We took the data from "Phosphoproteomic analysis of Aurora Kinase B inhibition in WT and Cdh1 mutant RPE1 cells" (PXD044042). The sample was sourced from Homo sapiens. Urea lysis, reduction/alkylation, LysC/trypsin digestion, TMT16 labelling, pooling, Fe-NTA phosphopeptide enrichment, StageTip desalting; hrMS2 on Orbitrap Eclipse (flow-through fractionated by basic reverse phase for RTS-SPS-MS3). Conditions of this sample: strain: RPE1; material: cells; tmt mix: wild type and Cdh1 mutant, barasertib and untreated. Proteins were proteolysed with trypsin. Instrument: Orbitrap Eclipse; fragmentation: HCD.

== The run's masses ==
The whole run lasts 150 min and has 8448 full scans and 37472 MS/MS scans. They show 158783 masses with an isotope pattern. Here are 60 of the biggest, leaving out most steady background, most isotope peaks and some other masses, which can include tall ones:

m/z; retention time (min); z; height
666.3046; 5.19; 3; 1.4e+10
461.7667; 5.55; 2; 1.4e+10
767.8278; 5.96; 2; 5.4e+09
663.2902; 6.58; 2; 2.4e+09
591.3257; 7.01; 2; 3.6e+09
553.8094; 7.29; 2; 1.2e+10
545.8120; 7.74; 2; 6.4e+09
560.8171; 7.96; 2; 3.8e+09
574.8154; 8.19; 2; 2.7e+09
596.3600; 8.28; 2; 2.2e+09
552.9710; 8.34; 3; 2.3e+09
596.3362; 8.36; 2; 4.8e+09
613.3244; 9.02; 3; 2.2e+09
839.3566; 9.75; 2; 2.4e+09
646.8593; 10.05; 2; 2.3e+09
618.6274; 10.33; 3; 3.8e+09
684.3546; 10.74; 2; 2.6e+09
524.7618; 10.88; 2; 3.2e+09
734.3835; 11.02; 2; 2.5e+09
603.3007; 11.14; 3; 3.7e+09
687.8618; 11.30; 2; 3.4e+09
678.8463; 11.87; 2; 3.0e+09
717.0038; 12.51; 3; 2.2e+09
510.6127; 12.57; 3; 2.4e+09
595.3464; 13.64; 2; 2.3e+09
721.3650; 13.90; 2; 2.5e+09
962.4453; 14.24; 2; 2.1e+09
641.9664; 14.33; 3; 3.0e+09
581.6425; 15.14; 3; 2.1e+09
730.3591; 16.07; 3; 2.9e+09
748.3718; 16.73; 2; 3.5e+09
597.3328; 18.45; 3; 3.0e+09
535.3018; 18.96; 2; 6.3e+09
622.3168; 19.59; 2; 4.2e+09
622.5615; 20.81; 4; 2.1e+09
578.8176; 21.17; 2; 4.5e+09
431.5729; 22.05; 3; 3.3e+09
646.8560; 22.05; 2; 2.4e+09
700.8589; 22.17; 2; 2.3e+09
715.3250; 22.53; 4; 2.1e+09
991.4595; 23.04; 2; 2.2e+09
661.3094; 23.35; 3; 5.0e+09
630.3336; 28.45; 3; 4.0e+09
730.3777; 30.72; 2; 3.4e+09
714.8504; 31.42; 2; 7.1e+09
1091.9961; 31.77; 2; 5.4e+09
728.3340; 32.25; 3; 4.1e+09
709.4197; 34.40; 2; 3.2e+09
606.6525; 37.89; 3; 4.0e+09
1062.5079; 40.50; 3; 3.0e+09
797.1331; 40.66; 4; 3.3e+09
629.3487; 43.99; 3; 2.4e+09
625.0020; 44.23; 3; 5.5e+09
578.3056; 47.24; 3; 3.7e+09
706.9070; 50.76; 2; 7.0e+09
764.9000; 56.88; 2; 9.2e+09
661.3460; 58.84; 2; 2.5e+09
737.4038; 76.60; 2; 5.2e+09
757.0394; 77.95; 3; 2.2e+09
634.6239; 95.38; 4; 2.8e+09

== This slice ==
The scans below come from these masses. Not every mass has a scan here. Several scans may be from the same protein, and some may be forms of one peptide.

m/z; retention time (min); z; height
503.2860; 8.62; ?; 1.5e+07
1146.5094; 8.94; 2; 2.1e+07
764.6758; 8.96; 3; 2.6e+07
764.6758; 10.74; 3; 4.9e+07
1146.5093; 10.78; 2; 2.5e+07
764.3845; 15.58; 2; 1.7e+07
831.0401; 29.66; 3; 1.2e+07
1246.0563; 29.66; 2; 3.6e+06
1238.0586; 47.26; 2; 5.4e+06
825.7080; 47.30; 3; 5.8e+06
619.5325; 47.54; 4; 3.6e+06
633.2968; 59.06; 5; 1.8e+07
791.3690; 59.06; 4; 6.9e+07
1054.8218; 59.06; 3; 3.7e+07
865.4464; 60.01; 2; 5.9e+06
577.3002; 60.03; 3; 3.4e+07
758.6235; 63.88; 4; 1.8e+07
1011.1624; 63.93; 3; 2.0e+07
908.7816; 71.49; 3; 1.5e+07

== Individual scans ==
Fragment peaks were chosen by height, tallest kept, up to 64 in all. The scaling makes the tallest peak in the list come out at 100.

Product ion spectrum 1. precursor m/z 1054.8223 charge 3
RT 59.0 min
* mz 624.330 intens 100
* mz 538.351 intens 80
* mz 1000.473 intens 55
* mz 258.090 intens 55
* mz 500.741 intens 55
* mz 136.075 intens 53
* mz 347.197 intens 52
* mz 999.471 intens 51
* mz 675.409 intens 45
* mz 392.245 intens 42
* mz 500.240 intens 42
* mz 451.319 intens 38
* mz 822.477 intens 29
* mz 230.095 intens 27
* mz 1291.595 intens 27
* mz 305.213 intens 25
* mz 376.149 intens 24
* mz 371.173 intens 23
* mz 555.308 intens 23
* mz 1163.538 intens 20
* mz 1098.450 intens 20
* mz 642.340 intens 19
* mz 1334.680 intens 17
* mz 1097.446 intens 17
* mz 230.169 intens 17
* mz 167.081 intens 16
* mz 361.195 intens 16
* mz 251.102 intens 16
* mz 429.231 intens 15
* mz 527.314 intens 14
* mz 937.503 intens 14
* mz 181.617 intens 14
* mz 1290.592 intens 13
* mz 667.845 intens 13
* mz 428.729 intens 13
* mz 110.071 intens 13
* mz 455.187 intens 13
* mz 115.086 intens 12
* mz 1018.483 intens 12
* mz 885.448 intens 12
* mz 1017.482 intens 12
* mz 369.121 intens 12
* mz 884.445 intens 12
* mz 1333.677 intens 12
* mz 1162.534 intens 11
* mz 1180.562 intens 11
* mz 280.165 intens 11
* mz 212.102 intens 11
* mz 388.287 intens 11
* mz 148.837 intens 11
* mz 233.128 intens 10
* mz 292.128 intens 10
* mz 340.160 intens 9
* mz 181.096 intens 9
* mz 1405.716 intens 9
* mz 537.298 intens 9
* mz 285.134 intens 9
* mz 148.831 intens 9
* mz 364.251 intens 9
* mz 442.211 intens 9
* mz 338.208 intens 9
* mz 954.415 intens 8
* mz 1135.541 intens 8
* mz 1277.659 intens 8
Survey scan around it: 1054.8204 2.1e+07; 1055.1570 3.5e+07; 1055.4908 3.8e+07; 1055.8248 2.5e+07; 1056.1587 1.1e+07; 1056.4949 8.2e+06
Hits:
1) [TMTpro]-SYS[Phospho]PYDYQPC[Carbamidomethyl]LAGPNQDFHSK[TMTpro] (confidence 0.99)
From: Tensin-1 (TNS1, Q9HBL0)
Identified fragments: {"110.07": "imm H", "136.08": "imm Y", "212.10": "internal PN", "230.10": "internal PC[Carbamidomethyl]-CO", "258.09": "internal PC[Carbamidomethyl]", "285.13": "internal FH", "292.13": "internal YQ", "305.21": "cleaved tag", "338.21": "y(3)++", "340.16": "internal PNQ", "364.25": "a(1)", "371.17": "internal PC[Carbamidomethyl]L", "376.15": "internal PYD", "392.25": "b(1)", "442.21": "internal PC[Carbamidomethyl]LA", "451.32": "y(1)", "455.19": "internal PNQD", "527.31": "a(2)", "537.30": "b(2)-H2O", "538.35": "y(2)", "555.31": "b(2)", "624.33": "b(3)-H3PO4", "675.41": "y(3)", "822.48": "y(4)", "884.45": "b(5)-H3PO4", "885.45": "b(5)-H3PO4 iso1", "937.50": "y(5)", "999.47": "b(6)-H3PO4", "1000.47": "b(6)-H3PO4 iso1", "1097.45": "b(6)", "1098.45": "b(6) iso1", "1162.53": "b(7)-H3PO4", "1163.54": "y(17)-H2O++", "1290.59": "b(8)-H3PO4", "1333.68": "y(9)", "1334.68": "y(9) iso1"}

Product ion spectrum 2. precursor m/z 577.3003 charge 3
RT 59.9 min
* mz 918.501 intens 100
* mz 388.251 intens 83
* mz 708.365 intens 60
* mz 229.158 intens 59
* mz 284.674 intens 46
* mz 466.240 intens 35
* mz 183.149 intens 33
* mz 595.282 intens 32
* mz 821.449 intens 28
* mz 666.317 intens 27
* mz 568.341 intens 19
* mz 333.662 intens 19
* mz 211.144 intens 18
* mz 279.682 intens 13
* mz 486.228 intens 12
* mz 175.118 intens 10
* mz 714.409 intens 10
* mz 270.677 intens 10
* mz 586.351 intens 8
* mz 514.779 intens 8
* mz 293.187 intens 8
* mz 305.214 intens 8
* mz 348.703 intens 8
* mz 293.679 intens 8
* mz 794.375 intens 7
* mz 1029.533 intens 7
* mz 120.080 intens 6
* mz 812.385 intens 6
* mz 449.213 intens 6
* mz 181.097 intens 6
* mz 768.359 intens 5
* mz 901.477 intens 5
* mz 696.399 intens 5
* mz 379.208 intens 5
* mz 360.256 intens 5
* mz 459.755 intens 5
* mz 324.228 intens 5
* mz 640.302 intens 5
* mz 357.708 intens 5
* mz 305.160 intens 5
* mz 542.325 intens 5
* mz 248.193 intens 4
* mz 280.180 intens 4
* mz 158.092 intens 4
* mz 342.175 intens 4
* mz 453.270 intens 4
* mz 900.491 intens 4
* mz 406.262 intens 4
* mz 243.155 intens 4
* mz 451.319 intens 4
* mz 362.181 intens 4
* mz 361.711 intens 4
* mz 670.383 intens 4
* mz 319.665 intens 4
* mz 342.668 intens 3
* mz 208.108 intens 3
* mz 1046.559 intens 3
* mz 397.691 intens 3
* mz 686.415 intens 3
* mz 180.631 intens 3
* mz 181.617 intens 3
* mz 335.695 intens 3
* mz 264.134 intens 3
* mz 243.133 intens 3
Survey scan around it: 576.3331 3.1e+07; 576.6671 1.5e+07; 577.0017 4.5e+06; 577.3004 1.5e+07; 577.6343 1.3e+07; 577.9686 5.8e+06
Hits:
1) [TMTpro]-T[Phospho]PTQPLLESGFR (confidence 0.99)
From: Tensin-1 (TNS1, Q9HBL0)
Identified fragments: {"120.08": "imm F", "158.09": "y(1)-NH3", "175.12": "y(1)", "183.15": "internal PL-CO", "211.14": "internal PL", "243.13": "internal LE", "305.16": "y(2)-NH3", "305.21": "cleaved tag", "324.23": "internal PLL", "362.18": "y(3)-NH3", "379.21": "y(3)", "449.21": "y(4)-NH3", "453.27": "internal PLLE", "459.76": "y(8)++", "466.24": "y(4)", "486.23": "b(1)", "514.78": "y(9)-H2O++", "586.35": "b(3)-H3PO4", "595.28": "y(5)", "666.32": "b(3)-H2O", "708.37": "y(6)", "714.41": "b(4)-H3PO4", "794.38": "b(4)-H2O", "812.39": "b(4)", "821.45": "y(7)", "900.49": "y(8)-H2O", "901.48": "y(8)-NH3", "918.50": "y(8)", "1029.53": "y(9)-NH3", "1046.56": "y(9)"}

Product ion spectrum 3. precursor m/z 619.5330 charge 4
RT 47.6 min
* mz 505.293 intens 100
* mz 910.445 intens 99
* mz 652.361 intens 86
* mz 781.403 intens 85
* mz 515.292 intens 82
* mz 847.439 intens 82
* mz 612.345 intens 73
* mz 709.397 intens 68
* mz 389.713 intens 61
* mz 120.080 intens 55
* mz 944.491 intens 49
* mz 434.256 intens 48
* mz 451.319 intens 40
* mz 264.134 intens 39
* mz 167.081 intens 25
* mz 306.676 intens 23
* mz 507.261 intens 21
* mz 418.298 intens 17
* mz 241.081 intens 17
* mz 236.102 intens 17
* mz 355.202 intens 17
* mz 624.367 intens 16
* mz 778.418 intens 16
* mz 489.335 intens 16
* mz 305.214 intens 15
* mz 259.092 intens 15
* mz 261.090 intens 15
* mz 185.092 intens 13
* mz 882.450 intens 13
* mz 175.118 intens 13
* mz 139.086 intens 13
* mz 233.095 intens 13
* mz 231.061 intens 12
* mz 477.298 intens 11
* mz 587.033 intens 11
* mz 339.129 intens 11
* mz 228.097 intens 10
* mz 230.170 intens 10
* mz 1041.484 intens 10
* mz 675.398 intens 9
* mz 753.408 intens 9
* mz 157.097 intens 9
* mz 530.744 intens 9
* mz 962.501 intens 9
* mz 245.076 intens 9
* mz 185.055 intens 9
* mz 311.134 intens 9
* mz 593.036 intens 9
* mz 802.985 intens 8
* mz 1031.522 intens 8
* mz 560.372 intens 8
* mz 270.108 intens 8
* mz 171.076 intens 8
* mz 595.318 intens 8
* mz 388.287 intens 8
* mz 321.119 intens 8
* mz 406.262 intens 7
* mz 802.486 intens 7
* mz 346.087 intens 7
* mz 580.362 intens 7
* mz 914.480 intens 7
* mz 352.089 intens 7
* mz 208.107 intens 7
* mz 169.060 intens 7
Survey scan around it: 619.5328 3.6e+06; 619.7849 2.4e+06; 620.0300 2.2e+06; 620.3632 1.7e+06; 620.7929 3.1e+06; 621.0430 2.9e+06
Hits:
1) [TMTpro]-EAFEEMEGTSPSS[Phospho]PPPSGVR (confidence 0.98)
From: Tensin-1 (TNS1, Q9HBL0)
Identified fragments: {"120.08": "imm F", "157.10": "internal GV", "167.08": "internal SP-H2O", "175.12": "y(1)", "185.09": "internal SP", "233.10": "internal EM-CO", "241.08": "internal EE-H2O", "259.09": "internal EE", "261.09": "internal EM", "305.21": "cleaved tag", "306.68": "y(6)++", "352.09": "internal PSS[Phospho]", "355.20": "y(7)++", "389.71": "y(8)-H3PO4++", "406.26": "a(1)", "434.26": "b(1)", "477.30": "a(2)", "505.29": "b(2)", "515.29": "y(5)", "530.74": "y(10)++", "595.32": "y(6)-NH3", "612.35": "y(6)", "624.37": "a(3)", "652.36": "b(3)", "709.40": "y(7)", "753.41": "a(4)", "778.42": "y(8)-H3PO4", "781.40": "b(4)", "882.45": "a(5)", "910.45": "b(5)", "962.50": "y(10)-H3PO4", "1041.48": "b(6)"}

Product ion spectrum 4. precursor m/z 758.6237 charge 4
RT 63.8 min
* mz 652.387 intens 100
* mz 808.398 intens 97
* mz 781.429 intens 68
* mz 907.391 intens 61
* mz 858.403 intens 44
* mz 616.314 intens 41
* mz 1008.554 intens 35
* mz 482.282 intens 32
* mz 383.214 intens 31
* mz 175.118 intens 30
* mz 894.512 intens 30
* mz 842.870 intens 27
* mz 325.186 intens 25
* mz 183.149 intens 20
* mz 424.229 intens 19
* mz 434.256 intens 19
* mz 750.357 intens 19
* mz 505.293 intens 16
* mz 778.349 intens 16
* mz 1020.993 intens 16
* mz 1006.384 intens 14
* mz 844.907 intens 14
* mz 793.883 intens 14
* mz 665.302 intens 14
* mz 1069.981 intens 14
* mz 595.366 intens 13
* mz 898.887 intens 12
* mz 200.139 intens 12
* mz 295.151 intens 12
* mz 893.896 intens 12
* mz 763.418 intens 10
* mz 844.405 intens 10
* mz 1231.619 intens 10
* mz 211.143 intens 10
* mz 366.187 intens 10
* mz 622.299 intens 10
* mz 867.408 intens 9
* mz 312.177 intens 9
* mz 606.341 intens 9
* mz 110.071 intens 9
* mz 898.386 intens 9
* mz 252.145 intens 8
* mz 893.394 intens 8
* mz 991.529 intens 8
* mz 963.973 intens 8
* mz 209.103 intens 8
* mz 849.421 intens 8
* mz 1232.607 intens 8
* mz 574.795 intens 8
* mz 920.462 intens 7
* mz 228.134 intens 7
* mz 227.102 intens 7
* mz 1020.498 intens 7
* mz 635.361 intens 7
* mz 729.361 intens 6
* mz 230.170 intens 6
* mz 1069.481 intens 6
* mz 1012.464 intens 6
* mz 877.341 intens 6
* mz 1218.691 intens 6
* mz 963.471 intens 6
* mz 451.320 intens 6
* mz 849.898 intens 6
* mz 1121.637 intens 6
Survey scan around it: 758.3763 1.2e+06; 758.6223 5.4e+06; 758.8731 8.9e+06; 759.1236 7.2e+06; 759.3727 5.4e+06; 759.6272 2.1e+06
Hits:
1) [TMTpro]-EATSDPSRT[Phospho]PEEEPLNLEGLVAHR (confidence 0.95)
From: Tensin-1 (TNS1, Q9HBL0)
Identified fragments: {"110.07": "imm H", "175.12": "y(1)", "183.15": "internal PL-CO", "200.14": "internal LN-CO", "209.10": "internal AH", "211.14": "internal PL", "227.10": "internal PE", "228.13": "internal LN", "295.15": "y(2)-NH3", "312.18": "y(2)", "325.19": "internal PLN", "366.19": "y(3)-NH3", "383.21": "y(3)", "434.26": "b(1)", "482.28": "y(4)", "505.29": "b(2)", "574.80": "b(8)++", "595.37": "y(5)", "606.34": "b(3)", "616.31": "b(9)-H3PO4++", "635.36": "y(6)-NH3", "652.39": "y(6)", "665.30": "b(9)++", "729.36": "b(11)-H3PO4++", "763.42": "y(7)-H2O", "778.35": "b(11)++", "781.43": "y(7)", "793.88": "b(12)-H3PO4++", "808.40": "b(5)", "842.87": "b(12)++", "858.40": "b(13)-H3PO4++", "894.51": "y(8)", "898.39": "b(13)-H2O++", "898.89": "b(13)-H2O++ iso1", "907.39": "b(13)++", "963.47": "b(15)-H3PO4++", "963.97": "b(15)-H3PO4++ iso1", "991.53": "y(9)-NH3", "1008.55": "y(9)", "1012.46": "b(15)++", "1020.50": "y(17)++", "1020.99": "y(17)++ iso1", "1069.48": "b(16)++", "1069.98": "b(16)++ iso1", "1121.64": "y(10)", "1218.69": "y(11)", "1231.62": "b(9)-H3PO4"}

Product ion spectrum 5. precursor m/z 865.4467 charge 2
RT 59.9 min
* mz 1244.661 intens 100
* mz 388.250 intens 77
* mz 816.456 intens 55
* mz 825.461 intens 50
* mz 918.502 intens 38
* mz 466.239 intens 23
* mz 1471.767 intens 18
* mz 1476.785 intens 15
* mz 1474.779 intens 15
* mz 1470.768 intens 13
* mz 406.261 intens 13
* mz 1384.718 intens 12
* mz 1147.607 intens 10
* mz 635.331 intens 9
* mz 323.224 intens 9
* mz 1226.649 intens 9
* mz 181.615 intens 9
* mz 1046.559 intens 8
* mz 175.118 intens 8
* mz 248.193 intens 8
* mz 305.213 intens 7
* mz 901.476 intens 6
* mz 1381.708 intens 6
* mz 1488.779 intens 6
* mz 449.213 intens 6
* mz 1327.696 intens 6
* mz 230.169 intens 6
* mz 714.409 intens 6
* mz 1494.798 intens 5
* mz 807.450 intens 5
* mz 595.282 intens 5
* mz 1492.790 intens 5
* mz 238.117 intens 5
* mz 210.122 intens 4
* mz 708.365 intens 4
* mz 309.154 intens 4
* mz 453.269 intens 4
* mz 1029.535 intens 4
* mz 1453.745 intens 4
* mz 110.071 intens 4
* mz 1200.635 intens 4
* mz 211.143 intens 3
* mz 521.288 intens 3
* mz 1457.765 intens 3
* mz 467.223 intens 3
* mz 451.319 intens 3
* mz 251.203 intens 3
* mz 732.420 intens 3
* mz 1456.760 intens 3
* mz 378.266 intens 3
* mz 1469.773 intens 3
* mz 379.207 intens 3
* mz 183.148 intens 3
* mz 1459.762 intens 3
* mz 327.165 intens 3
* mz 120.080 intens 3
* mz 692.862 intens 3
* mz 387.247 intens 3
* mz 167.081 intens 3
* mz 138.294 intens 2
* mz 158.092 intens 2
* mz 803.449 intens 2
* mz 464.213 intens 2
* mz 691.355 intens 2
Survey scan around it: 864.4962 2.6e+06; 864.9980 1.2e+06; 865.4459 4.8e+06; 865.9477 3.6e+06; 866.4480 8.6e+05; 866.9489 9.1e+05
The same neutral mass as scan 2, at another charge and at about the same time. Shared peaks include that scan's y(1), y(3), y(4), y(5), y(6), y(8) and y(9).
Hits:
1) [TMTpro]-T[Phospho]PTQPLLESGFR (confidence 0.99)
From: Tensin-1 (TNS1, Q9HBL0)
Identified fragments: {"120.08": "imm F", "158.09": "y(1)-NH3", "175.12": "y(1)", "183.15": "internal PL-CO", "211.14": "internal PL", "305.21": "cleaved tag", "309.15": "internal PTQ-H2O", "327.17": "internal PTQ", "379.21": "y(3)", "449.21": "y(4)-NH3", "453.27": "internal PLLE", "466.24": "y(4)", "595.28": "y(5)", "708.37": "y(6)", "714.41": "b(4)-H3PO4", "816.46": "p-H3PO4++", "901.48": "y(8)-NH3", "918.50": "y(8)", "1029.54": "y(9)-NH3", "1046.56": "y(9)", "1147.61": "y(10)", "1226.65": "y(11)-H2O", "1244.66": "y(11)"}

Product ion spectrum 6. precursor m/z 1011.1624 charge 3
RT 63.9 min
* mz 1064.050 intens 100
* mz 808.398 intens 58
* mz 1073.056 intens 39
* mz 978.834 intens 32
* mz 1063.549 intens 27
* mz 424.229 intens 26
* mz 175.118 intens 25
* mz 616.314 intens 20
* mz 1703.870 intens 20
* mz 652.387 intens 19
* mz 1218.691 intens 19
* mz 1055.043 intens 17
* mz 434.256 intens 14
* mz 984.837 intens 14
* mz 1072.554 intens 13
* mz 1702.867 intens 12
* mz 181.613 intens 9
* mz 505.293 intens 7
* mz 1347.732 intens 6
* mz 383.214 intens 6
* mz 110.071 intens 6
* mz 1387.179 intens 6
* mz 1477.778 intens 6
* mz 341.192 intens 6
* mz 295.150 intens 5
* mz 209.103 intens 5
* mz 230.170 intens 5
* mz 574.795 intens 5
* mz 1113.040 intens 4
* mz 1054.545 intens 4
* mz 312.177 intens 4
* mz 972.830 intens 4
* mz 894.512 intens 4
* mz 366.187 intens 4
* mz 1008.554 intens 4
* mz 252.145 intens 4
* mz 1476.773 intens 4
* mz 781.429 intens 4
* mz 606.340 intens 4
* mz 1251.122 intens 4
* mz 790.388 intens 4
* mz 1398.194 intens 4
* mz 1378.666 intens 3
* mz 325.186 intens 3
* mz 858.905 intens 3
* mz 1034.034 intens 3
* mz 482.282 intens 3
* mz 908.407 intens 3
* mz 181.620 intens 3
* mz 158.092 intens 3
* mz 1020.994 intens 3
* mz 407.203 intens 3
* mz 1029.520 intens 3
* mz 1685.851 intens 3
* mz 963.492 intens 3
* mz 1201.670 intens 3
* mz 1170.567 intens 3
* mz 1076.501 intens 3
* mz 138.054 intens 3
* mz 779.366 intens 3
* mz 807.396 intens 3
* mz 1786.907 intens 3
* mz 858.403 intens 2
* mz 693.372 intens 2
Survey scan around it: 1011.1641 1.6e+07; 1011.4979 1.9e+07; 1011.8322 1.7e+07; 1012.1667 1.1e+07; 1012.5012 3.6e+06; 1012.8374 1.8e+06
Same neutral mass as scan 4, in a different charge state and at about the same time. Shared peaks include that scan's y(2), y(3), y(4), y(6), y(7), y(8), y(9) and y(11).
Hits:
1) [TMTpro]-EATSDPSRT[Phospho]PEEEPLNLEGLVAHR (confidence 0.95)
From: Tensin-1 (TNS1, Q9HBL0)
Identified fragments: {"110.07": "imm H", "158.09": "y(1)-NH3", "175.12": "y(1)", "209.10": "internal AH", "295.15": "y(2)-NH3", "312.18": "y(2)", "325.19": "internal PLN", "341.19": "internal PSR", "366.19": "y(3)-NH3", "383.21": "y(3)", "434.26": "b(1)", "482.28": "y(4)", "505.29": "b(2)", "574.80": "b(8)++", "606.34": "b(3)", "616.31": "b(9)-H3PO4++", "652.39": "y(6)", "693.37": "b(4)", "781.43": "y(7)", "790.39": "b(5)-H2O", "808.40": "b(5)", "858.40": "b(13)-H3PO4++", "858.91": "b(13)-H3PO4++ iso1", "894.51": "y(8)", "1008.55": "y(9)", "1063.55": "y(19)-H3PO4++", "1201.67": "y(11)-NH3", "1218.69": "y(11)", "1347.73": "y(12)", "1476.77": "y(13)", "1477.78": "y(13) iso1", "1685.85": "y(15)-NH3", "1702.87": "y(15)", "1703.87": "y(15) iso1"}

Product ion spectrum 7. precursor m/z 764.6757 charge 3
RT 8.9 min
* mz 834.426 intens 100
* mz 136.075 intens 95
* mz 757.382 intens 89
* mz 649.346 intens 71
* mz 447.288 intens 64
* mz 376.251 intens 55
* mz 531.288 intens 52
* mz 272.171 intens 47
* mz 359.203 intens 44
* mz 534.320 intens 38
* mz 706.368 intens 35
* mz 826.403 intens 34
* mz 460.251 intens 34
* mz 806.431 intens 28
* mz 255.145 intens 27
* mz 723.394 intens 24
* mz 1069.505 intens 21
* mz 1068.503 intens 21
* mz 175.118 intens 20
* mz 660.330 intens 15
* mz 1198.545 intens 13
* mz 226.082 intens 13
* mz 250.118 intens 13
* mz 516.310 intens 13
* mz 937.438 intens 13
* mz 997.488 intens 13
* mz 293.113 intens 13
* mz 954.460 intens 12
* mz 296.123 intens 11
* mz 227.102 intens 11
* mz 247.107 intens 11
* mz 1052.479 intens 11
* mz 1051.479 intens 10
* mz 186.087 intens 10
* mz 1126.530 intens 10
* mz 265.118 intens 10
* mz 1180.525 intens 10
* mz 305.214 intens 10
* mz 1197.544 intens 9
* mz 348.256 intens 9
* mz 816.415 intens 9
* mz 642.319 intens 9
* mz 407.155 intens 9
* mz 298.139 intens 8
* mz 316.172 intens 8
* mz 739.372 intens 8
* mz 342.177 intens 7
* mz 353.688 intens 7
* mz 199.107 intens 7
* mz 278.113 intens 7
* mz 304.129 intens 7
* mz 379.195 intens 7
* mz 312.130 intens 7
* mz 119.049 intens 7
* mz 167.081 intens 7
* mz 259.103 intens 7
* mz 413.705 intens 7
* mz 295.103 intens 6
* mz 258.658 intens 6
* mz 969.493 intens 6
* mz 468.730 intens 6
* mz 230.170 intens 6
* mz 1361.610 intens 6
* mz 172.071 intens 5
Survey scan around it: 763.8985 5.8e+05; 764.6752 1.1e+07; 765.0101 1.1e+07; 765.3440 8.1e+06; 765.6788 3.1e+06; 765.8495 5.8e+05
Hits:
1) [TMTpro]-AASDGQYENQS[Phospho]PEATSPR (confidence 0.99)
From: Tensin-1 (TNS1, Q9HBL0)
Identified fragments: {"136.08": "imm Y", "175.12": "y(1)", "186.09": "internal GQ", "199.11": "internal PE-CO", "227.10": "internal PE", "255.15": "y(2)-NH3", "265.12": "internal YE-CO", "272.17": "y(2)", "293.11": "internal YE", "298.14": "internal PEA", "305.21": "cleaved tag", "342.18": "y(3)-NH3", "348.26": "a(1)", "359.20": "y(3)", "376.25": "b(1)", "379.20": "y(7)++", "407.16": "internal YEN", "413.71": "y(8)-H3PO4++", "447.29": "b(2)", "460.25": "y(4)", "516.31": "b(3)-H2O", "531.29": "y(5)", "534.32": "b(3)", "642.32": "y(6)-H2O", "649.35": "b(4)", "660.33": "y(6)", "706.37": "b(5)", "739.37": "y(7)-H2O", "757.38": "y(7)", "806.43": "a(6)", "816.42": "b(6)-H2O", "826.40": "y(8)-H3PO4", "834.43": "b(6)", "954.46": "y(9)-H3PO4", "969.49": "a(7)", "997.49": "b(7)", "1068.50": "y(10)-H3PO4", "1069.51": "y(10)-H3PO4 iso1", "1126.53": "b(8)", "1197.54": "y(11)-H3PO4", "1198.55": "y(11)-H3PO4 iso1"}

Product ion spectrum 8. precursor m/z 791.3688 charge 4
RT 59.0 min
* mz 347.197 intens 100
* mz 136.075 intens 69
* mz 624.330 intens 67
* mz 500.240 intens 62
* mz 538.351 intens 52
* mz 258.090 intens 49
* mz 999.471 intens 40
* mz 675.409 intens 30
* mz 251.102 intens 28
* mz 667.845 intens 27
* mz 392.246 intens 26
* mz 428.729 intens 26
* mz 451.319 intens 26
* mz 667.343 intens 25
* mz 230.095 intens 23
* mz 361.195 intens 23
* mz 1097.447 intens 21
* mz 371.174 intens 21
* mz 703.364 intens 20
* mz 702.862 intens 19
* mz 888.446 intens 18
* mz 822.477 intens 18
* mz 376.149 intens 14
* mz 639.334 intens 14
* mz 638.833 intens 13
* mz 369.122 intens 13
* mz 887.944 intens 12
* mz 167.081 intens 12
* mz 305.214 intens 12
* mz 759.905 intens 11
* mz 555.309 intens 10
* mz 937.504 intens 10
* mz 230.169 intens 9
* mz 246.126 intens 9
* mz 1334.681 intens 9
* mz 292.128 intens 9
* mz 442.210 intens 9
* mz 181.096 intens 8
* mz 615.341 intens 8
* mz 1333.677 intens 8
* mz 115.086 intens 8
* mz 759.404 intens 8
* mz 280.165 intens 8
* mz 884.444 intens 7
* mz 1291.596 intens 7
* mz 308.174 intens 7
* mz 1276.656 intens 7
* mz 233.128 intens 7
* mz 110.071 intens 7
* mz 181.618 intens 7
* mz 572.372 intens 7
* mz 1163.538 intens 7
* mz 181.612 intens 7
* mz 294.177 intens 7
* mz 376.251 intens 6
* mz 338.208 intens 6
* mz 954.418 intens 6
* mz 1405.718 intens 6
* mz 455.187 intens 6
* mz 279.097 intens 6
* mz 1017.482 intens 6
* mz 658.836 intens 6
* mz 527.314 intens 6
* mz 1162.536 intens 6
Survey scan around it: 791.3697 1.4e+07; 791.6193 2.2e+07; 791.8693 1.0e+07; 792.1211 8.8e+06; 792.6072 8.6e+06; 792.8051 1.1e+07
The same neutral mass as scan 1, in a different charge state and at about the same time. Shared peaks include that scan's b(6), y(1), y(2), y(3), y(3)++, y(4), y(5) and y(9).
Hits:
1) [TMTpro]-SYS[Phospho]PYDYQPC[Carbamidomethyl]LAGPNQDFHSK[TMTpro] (confidence 0.99)
From: Tensin-1 (TNS1, Q9HBL0)
Identified fragments: {"110.07": "imm H", "136.08": "imm Y", "230.10": "internal PC[Carbamidomethyl]-CO", "251.10": "internal YD-CO", "258.09": "internal PC[Carbamidomethyl]", "279.10": "internal YD", "292.13": "internal YQ", "305.21": "cleaved tag", "338.21": "y(3)++", "371.17": "internal PC[Carbamidomethyl]L", "376.15": "internal PYD", "392.25": "b(1)", "442.21": "internal PC[Carbamidomethyl]LA", "451.32": "y(1)", "455.19": "internal PNQD", "527.31": "a(2)", "538.35": "y(2)", "555.31": "b(2)", "624.33": "b(3)-H3PO4", "638.83": "y(8)++", "639.33": "y(8)++ iso1", "658.84": "y(9)-NH3++", "667.34": "y(9)++", "667.85": "y(9)++ iso1", "675.41": "y(3)", "702.86": "y(10)++", "703.36": "y(10)++ iso1", "759.40": "y(11)++", "759.91": "y(11)++ iso1", "822.48": "y(4)", "884.44": "b(5)-H3PO4", "887.94": "y(13)++", "888.45": "y(13)++ iso1", "937.50": "y(5)", "999.47": "b(6)-H3PO4", "1097.45": "b(6)", "1162.54": "b(7)-H3PO4", "1163.54": "y(17)-H2O++", "1276.66": "y(8)", "1333.68": "y(9)", "1334.68": "y(9) iso1"}

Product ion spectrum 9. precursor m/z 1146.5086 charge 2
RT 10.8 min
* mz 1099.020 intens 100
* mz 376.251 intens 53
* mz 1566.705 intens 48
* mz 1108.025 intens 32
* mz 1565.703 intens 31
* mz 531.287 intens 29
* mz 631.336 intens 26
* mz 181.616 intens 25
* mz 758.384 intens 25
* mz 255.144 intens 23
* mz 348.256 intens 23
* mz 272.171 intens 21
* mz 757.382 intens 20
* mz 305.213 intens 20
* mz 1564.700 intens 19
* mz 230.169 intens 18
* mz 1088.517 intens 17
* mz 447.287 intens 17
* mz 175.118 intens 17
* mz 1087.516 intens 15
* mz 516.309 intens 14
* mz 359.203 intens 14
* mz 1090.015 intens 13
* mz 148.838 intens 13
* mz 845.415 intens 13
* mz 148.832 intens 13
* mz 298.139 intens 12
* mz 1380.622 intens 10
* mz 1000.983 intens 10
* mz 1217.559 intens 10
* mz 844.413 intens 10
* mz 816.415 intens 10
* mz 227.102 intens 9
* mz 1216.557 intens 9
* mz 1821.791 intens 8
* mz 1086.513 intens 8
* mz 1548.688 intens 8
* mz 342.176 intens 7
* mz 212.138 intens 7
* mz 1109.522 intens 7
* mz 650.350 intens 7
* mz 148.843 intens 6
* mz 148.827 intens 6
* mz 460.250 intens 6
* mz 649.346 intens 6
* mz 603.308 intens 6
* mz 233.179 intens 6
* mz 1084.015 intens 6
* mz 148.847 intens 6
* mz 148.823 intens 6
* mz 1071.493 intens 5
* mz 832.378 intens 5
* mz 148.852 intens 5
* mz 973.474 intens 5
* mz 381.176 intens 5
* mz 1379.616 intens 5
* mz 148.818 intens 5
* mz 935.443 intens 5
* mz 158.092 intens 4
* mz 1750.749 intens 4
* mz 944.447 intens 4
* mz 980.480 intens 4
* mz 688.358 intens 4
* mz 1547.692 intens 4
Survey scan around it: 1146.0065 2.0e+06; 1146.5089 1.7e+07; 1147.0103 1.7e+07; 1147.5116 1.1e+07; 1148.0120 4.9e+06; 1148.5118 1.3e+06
Same neutral mass as scan 7, at another charge, but 2 min later. A modification may sit on another residue here, which would move the fragments between the two sites. Recurring here: that scan's b(1), b(2), y(1), y(2), y(3), y(4), y(5) and y(7).
Hits:
1) [TMTpro]-AAS[Phospho]DGQYENQSPEATSPR (confidence 0.99)
From: Tensin-1 (TNS1, Q9HBL0)
Identified fragments: {"158.09": "y(1)-NH3", "175.12": "y(1)", "255.14": "y(2)-NH3", "272.17": "y(2)", "298.14": "internal PEA", "305.21": "cleaved tag", "342.18": "y(3)-NH3", "348.26": "a(1)", "359.20": "y(3)", "376.25": "b(1)", "447.29": "b(2)", "460.25": "y(4)", "516.31": "b(3)-H3PO4", "531.29": "y(5)", "631.34": "b(4)-H3PO4", "688.36": "b(5)-H3PO4", "757.38": "y(7)", "816.42": "b(6)-H3PO4", "844.41": "y(8)", "1086.51": "y(10)"}

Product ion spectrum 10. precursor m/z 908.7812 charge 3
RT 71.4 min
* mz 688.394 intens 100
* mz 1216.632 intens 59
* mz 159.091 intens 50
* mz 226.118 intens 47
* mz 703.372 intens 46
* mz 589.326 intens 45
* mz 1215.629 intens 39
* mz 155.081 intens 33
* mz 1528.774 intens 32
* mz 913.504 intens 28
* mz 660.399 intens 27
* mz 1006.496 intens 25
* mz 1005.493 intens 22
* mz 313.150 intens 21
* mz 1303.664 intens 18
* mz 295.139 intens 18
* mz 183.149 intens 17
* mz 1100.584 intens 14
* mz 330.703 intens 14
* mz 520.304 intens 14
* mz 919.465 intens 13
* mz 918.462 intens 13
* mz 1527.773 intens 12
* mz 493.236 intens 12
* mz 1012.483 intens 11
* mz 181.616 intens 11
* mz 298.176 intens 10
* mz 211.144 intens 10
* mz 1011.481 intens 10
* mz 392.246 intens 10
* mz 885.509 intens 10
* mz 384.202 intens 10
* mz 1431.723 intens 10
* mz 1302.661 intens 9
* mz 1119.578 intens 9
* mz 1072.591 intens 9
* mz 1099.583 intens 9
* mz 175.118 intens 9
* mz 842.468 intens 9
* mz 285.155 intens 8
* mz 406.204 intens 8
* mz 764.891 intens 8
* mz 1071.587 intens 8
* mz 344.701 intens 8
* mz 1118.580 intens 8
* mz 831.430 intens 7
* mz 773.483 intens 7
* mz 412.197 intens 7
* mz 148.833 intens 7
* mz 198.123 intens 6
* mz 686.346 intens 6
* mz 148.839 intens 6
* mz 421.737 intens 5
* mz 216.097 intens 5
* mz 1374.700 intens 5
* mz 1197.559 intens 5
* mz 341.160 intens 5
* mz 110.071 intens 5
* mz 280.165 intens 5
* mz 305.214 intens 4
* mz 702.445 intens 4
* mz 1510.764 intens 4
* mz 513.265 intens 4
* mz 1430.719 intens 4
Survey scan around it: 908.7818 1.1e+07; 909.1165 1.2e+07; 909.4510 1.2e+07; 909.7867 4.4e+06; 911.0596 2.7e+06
Hits:
1) [TMTpro]-SQS[Phospho]VPGAWPGASPLSSQPLSGSSR (confidence 0.99)
From: Tensin-1 (TNS1, Q9HBL0)
Identified fragments: {"155.08": "internal PG", "159.09": "imm W", "175.12": "y(1)", "183.15": "internal PL-CO", "198.12": "internal QP-CO", "211.14": "internal PL", "216.10": "internal SQ", "226.12": "internal QP", "280.17": "internal SPL-H2O", "295.14": "internal SQP-H2O", "298.18": "internal SPL", "305.21": "cleaved tag", "313.15": "internal SQP", "341.16": "internal WPG", "392.25": "b(1)", "406.20": "y(4)", "412.20": "internal PGAW", "493.24": "y(5)", "513.27": "internal PLSSQ", "520.30": "b(2)", "589.33": "b(3)-H3PO4", "686.35": "y(7)-NH3", "688.39": "b(4)-H3PO4", "703.37": "y(7)", "831.43": "y(8)", "842.47": "b(6)-H3PO4", "913.50": "b(7)-H3PO4", "918.46": "y(9)", "919.47": "y(9) iso1", "1005.49": "y(10)", "1006.50": "y(10) iso1", "1011.48": "b(7)", "1012.48": "b(7) iso1", "1099.58": "b(8)-H3PO4", "1118.58": "y(11)", "1119.58": "y(11) iso1", "1197.56": "b(8)", "1215.63": "y(12)", "1302.66": "y(13)", "1430.72": "y(15)", "1527.77": "y(16)"}

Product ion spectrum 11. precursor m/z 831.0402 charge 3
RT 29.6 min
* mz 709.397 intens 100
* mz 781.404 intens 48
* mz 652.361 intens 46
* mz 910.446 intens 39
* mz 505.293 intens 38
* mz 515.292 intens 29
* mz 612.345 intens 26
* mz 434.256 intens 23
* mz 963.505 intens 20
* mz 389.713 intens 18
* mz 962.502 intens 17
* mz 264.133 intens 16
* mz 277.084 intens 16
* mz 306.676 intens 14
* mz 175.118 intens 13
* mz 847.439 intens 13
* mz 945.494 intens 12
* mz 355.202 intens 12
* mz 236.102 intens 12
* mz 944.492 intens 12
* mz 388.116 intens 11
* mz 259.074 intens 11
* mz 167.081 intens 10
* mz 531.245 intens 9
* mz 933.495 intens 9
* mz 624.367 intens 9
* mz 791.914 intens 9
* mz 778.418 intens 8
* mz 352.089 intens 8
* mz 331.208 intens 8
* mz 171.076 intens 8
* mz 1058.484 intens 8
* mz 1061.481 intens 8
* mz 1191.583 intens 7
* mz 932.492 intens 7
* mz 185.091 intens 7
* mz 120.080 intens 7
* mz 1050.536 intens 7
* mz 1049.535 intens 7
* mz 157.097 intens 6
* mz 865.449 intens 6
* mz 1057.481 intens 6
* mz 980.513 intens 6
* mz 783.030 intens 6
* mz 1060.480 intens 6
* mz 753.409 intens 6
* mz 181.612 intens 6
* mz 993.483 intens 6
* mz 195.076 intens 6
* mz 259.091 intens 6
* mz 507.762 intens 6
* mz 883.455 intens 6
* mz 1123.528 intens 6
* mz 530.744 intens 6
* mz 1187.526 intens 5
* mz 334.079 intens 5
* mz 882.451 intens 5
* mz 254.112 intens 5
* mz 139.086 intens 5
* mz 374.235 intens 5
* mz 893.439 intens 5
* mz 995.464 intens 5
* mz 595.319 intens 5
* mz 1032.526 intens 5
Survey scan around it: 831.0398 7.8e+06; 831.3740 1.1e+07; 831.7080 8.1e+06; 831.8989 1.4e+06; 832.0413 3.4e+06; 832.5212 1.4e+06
Against scan 3, the neutral mass is about 16.00 Da heavier. Recurring here: scan 3's b(5), y(1), y(5), y(6), y(6)++, y(7), y(7)++ and y(10)++. Moved by the same mass: that scan's b(6) to 1057.48.
Hits:
1) [TMTpro]-EAFEEM[Oxidation]EGTSPSS[Phospho]PPPSGVR (confidence 0.95)
From: Tensin-1 (TNS1, Q9HBL0)
Identified fragments: {"120.08": "imm F", "157.10": "internal GV", "167.08": "internal SP-H2O", "175.12": "y(1)", "185.09": "internal SP", "259.07": "internal EM[Oxidation]-H2O", "259.09": "internal EE", "277.08": "internal EM[Oxidation]", "306.68": "y(6)++", "331.21": "y(3)", "334.08": "internal PSS[Phospho]-H2O", "352.09": "internal PSS[Phospho]", "355.20": "y(7)++", "389.71": "y(8)-H3PO4++", "434.26": "b(1)", "505.29": "b(2)", "515.29": "y(5)", "530.74": "y(10)++", "595.32": "y(6)-NH3", "612.35": "y(6)", "624.37": "a(3)", "652.36": "b(3)", "709.40": "y(7)", "753.41": "a(4)", "778.42": "y(8)-H3PO4", "781.40": "b(4)", "865.45": "y(9)-H3PO4", "882.45": "a(5)", "883.46": "a(5) iso1", "910.45": "b(5)", "962.50": "y(10)-H3PO4", "963.51": "y(10)-H3PO4 iso1", "993.48": "b(6)-CH4SO", "1049.54": "y(11)-H3PO4", "1050.54": "y(11)-H3PO4 iso1", "1057.48": "b(6)", "1058.48": "b(6) iso1", "1060.48": "y(10)", "1061.48": "y(10) iso1"}

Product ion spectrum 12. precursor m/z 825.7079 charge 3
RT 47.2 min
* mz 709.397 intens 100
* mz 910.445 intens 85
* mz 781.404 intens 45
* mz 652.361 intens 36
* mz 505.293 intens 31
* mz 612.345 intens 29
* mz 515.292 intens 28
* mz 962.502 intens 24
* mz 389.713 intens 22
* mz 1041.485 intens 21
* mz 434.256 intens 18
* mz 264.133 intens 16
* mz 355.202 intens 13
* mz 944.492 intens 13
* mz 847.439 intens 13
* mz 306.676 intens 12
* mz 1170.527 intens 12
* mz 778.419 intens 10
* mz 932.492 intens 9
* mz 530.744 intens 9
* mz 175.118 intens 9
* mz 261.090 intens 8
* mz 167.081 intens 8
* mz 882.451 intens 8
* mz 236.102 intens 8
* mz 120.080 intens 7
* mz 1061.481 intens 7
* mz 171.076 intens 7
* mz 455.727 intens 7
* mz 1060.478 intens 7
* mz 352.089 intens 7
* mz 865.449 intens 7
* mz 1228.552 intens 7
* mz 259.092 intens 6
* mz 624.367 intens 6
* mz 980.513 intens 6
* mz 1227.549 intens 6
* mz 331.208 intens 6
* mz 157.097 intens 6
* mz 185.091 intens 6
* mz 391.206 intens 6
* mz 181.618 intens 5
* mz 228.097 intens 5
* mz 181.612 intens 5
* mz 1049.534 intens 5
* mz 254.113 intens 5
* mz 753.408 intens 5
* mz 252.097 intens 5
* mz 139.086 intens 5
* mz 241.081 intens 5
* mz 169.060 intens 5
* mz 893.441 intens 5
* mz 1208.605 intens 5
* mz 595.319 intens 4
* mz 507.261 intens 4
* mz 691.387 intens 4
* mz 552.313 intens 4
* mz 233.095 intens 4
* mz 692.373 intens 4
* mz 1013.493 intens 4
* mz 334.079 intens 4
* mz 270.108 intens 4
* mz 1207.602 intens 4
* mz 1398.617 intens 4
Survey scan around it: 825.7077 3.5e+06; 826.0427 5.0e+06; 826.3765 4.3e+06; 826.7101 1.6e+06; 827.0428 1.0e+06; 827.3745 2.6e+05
Same neutral mass as scan 3, at another charge and at about the same time. The peaks in common include that scan's b(6), y(1), y(5), y(6), y(6)++, y(7), y(7)++ and y(10)++.
Hits:
1) [TMTpro]-EAFEEMEGTSPSS[Phospho]PPPSGVR (confidence 0.98)
From: Tensin-1 (TNS1, Q9HBL0)
Identified fragments: {"120.08": "imm F", "157.10": "internal GV", "167.08": "internal SP-H2O", "175.12": "y(1)", "185.09": "internal SP", "233.10": "internal EM-CO", "241.08": "internal EE-H2O", "259.09": "internal EE", "261.09": "internal EM", "306.68": "y(6)++", "331.21": "y(3)", "334.08": "internal PSS[Phospho]-H2O", "352.09": "internal PSS[Phospho]", "355.20": "y(7)++", "389.71": "y(8)-H3PO4++", "434.26": "b(1)", "505.29": "b(2)", "515.29": "y(5)", "530.74": "y(10)++", "595.32": "y(6)-NH3", "612.35": "y(6)", "624.37": "a(3)", "652.36": "b(3)", "691.39": "y(7)-H2O", "692.37": "y(7)-NH3", "709.40": "y(7)", "753.41": "a(4)", "778.42": "y(8)-H3PO4", "781.40": "b(4)", "865.45": "y(9)-H3PO4", "882.45": "a(5)", "910.45": "b(5)", "962.50": "y(10)-H3PO4", "1013.49": "a(6)", "1041.49": "b(6)", "1049.53": "y(11)-H3PO4", "1060.48": "y(10)", "1061.48": "y(10) iso1", "1170.53": "b(7)", "1207.60": "y(13)-H3PO4", "1208.61": "y(13)-H3PO4 iso1", "1227.55": "b(8)", "1228.55": "b(8) iso1"}

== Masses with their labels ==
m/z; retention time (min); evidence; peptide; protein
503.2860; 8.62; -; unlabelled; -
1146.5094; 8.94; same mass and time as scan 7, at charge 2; [TMTpro]-AASDGQYENQS[Phospho]PEATSPR; TNS1
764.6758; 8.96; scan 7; [TMTpro]-AASDGQYENQS[Phospho]PEATSPR; TNS1
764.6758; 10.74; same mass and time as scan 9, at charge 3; [TMTpro]-AAS[Phospho]DGQYENQSPEATSPR; TNS1
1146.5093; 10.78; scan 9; [TMTpro]-AAS[Phospho]DGQYENQSPEATSPR; TNS1
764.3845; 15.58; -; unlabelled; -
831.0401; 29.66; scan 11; [TMTpro]-EAFEEM[Oxidation]EGTSPSS[Phospho]PPPSGVR; TNS1
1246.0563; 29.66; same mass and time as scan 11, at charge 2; [TMTpro]-EAFEEM[Oxidation]EGTSPSS[Phospho]PPPSGVR; TNS1
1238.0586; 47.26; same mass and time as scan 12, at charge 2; [TMTpro]-EAFEEMEGTSPSS[Phospho]PPPSGVR; TNS1
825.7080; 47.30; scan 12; [TMTpro]-EAFEEMEGTSPSS[Phospho]PPPSGVR; TNS1
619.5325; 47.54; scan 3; [TMTpro]-EAFEEMEGTSPSS[Phospho]PPPSGVR; TNS1
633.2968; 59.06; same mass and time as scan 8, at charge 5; [TMTpro]-SYS[Phospho]PYDYQPC[Carbamidomethyl]LAGPNQDFHSK[TMTpro]; TNS1
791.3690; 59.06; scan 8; [TMTpro]-SYS[Phospho]PYDYQPC[Carbamidomethyl]LAGPNQDFHSK[TMTpro]; TNS1
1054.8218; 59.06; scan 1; [TMTpro]-SYS[Phospho]PYDYQPC[Carbamidomethyl]LAGPNQDFHSK[TMTpro]; TNS1
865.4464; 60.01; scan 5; [TMTpro]-T[Phospho]PTQPLLESGFR; TNS1
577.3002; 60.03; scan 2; [TMTpro]-T[Phospho]PTQPLLESGFR; TNS1
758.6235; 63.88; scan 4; [TMTpro]-EATSDPSRT[Phospho]PEEEPLNLEGLVAHR; TNS1
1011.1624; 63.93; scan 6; [TMTpro]-EATSDPSRT[Phospho]PEEEPLNLEGLVAHR; TNS1
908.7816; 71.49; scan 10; [TMTpro]-SQS[Phospho]VPGAWPGASPLSSQPLSGSSR; TNS1

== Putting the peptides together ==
- Scans 1, 2, 3, 4, 5, 6, 7, 8, 9, 10, 11 and 12: 6 peptides of Tensin-1 (TNS1, Q9HBL0). These scans cover residues 856-879, 917-937, 977-1000, 1022-1039, 1076-1095 and 1209-1220 of its 1839 residues.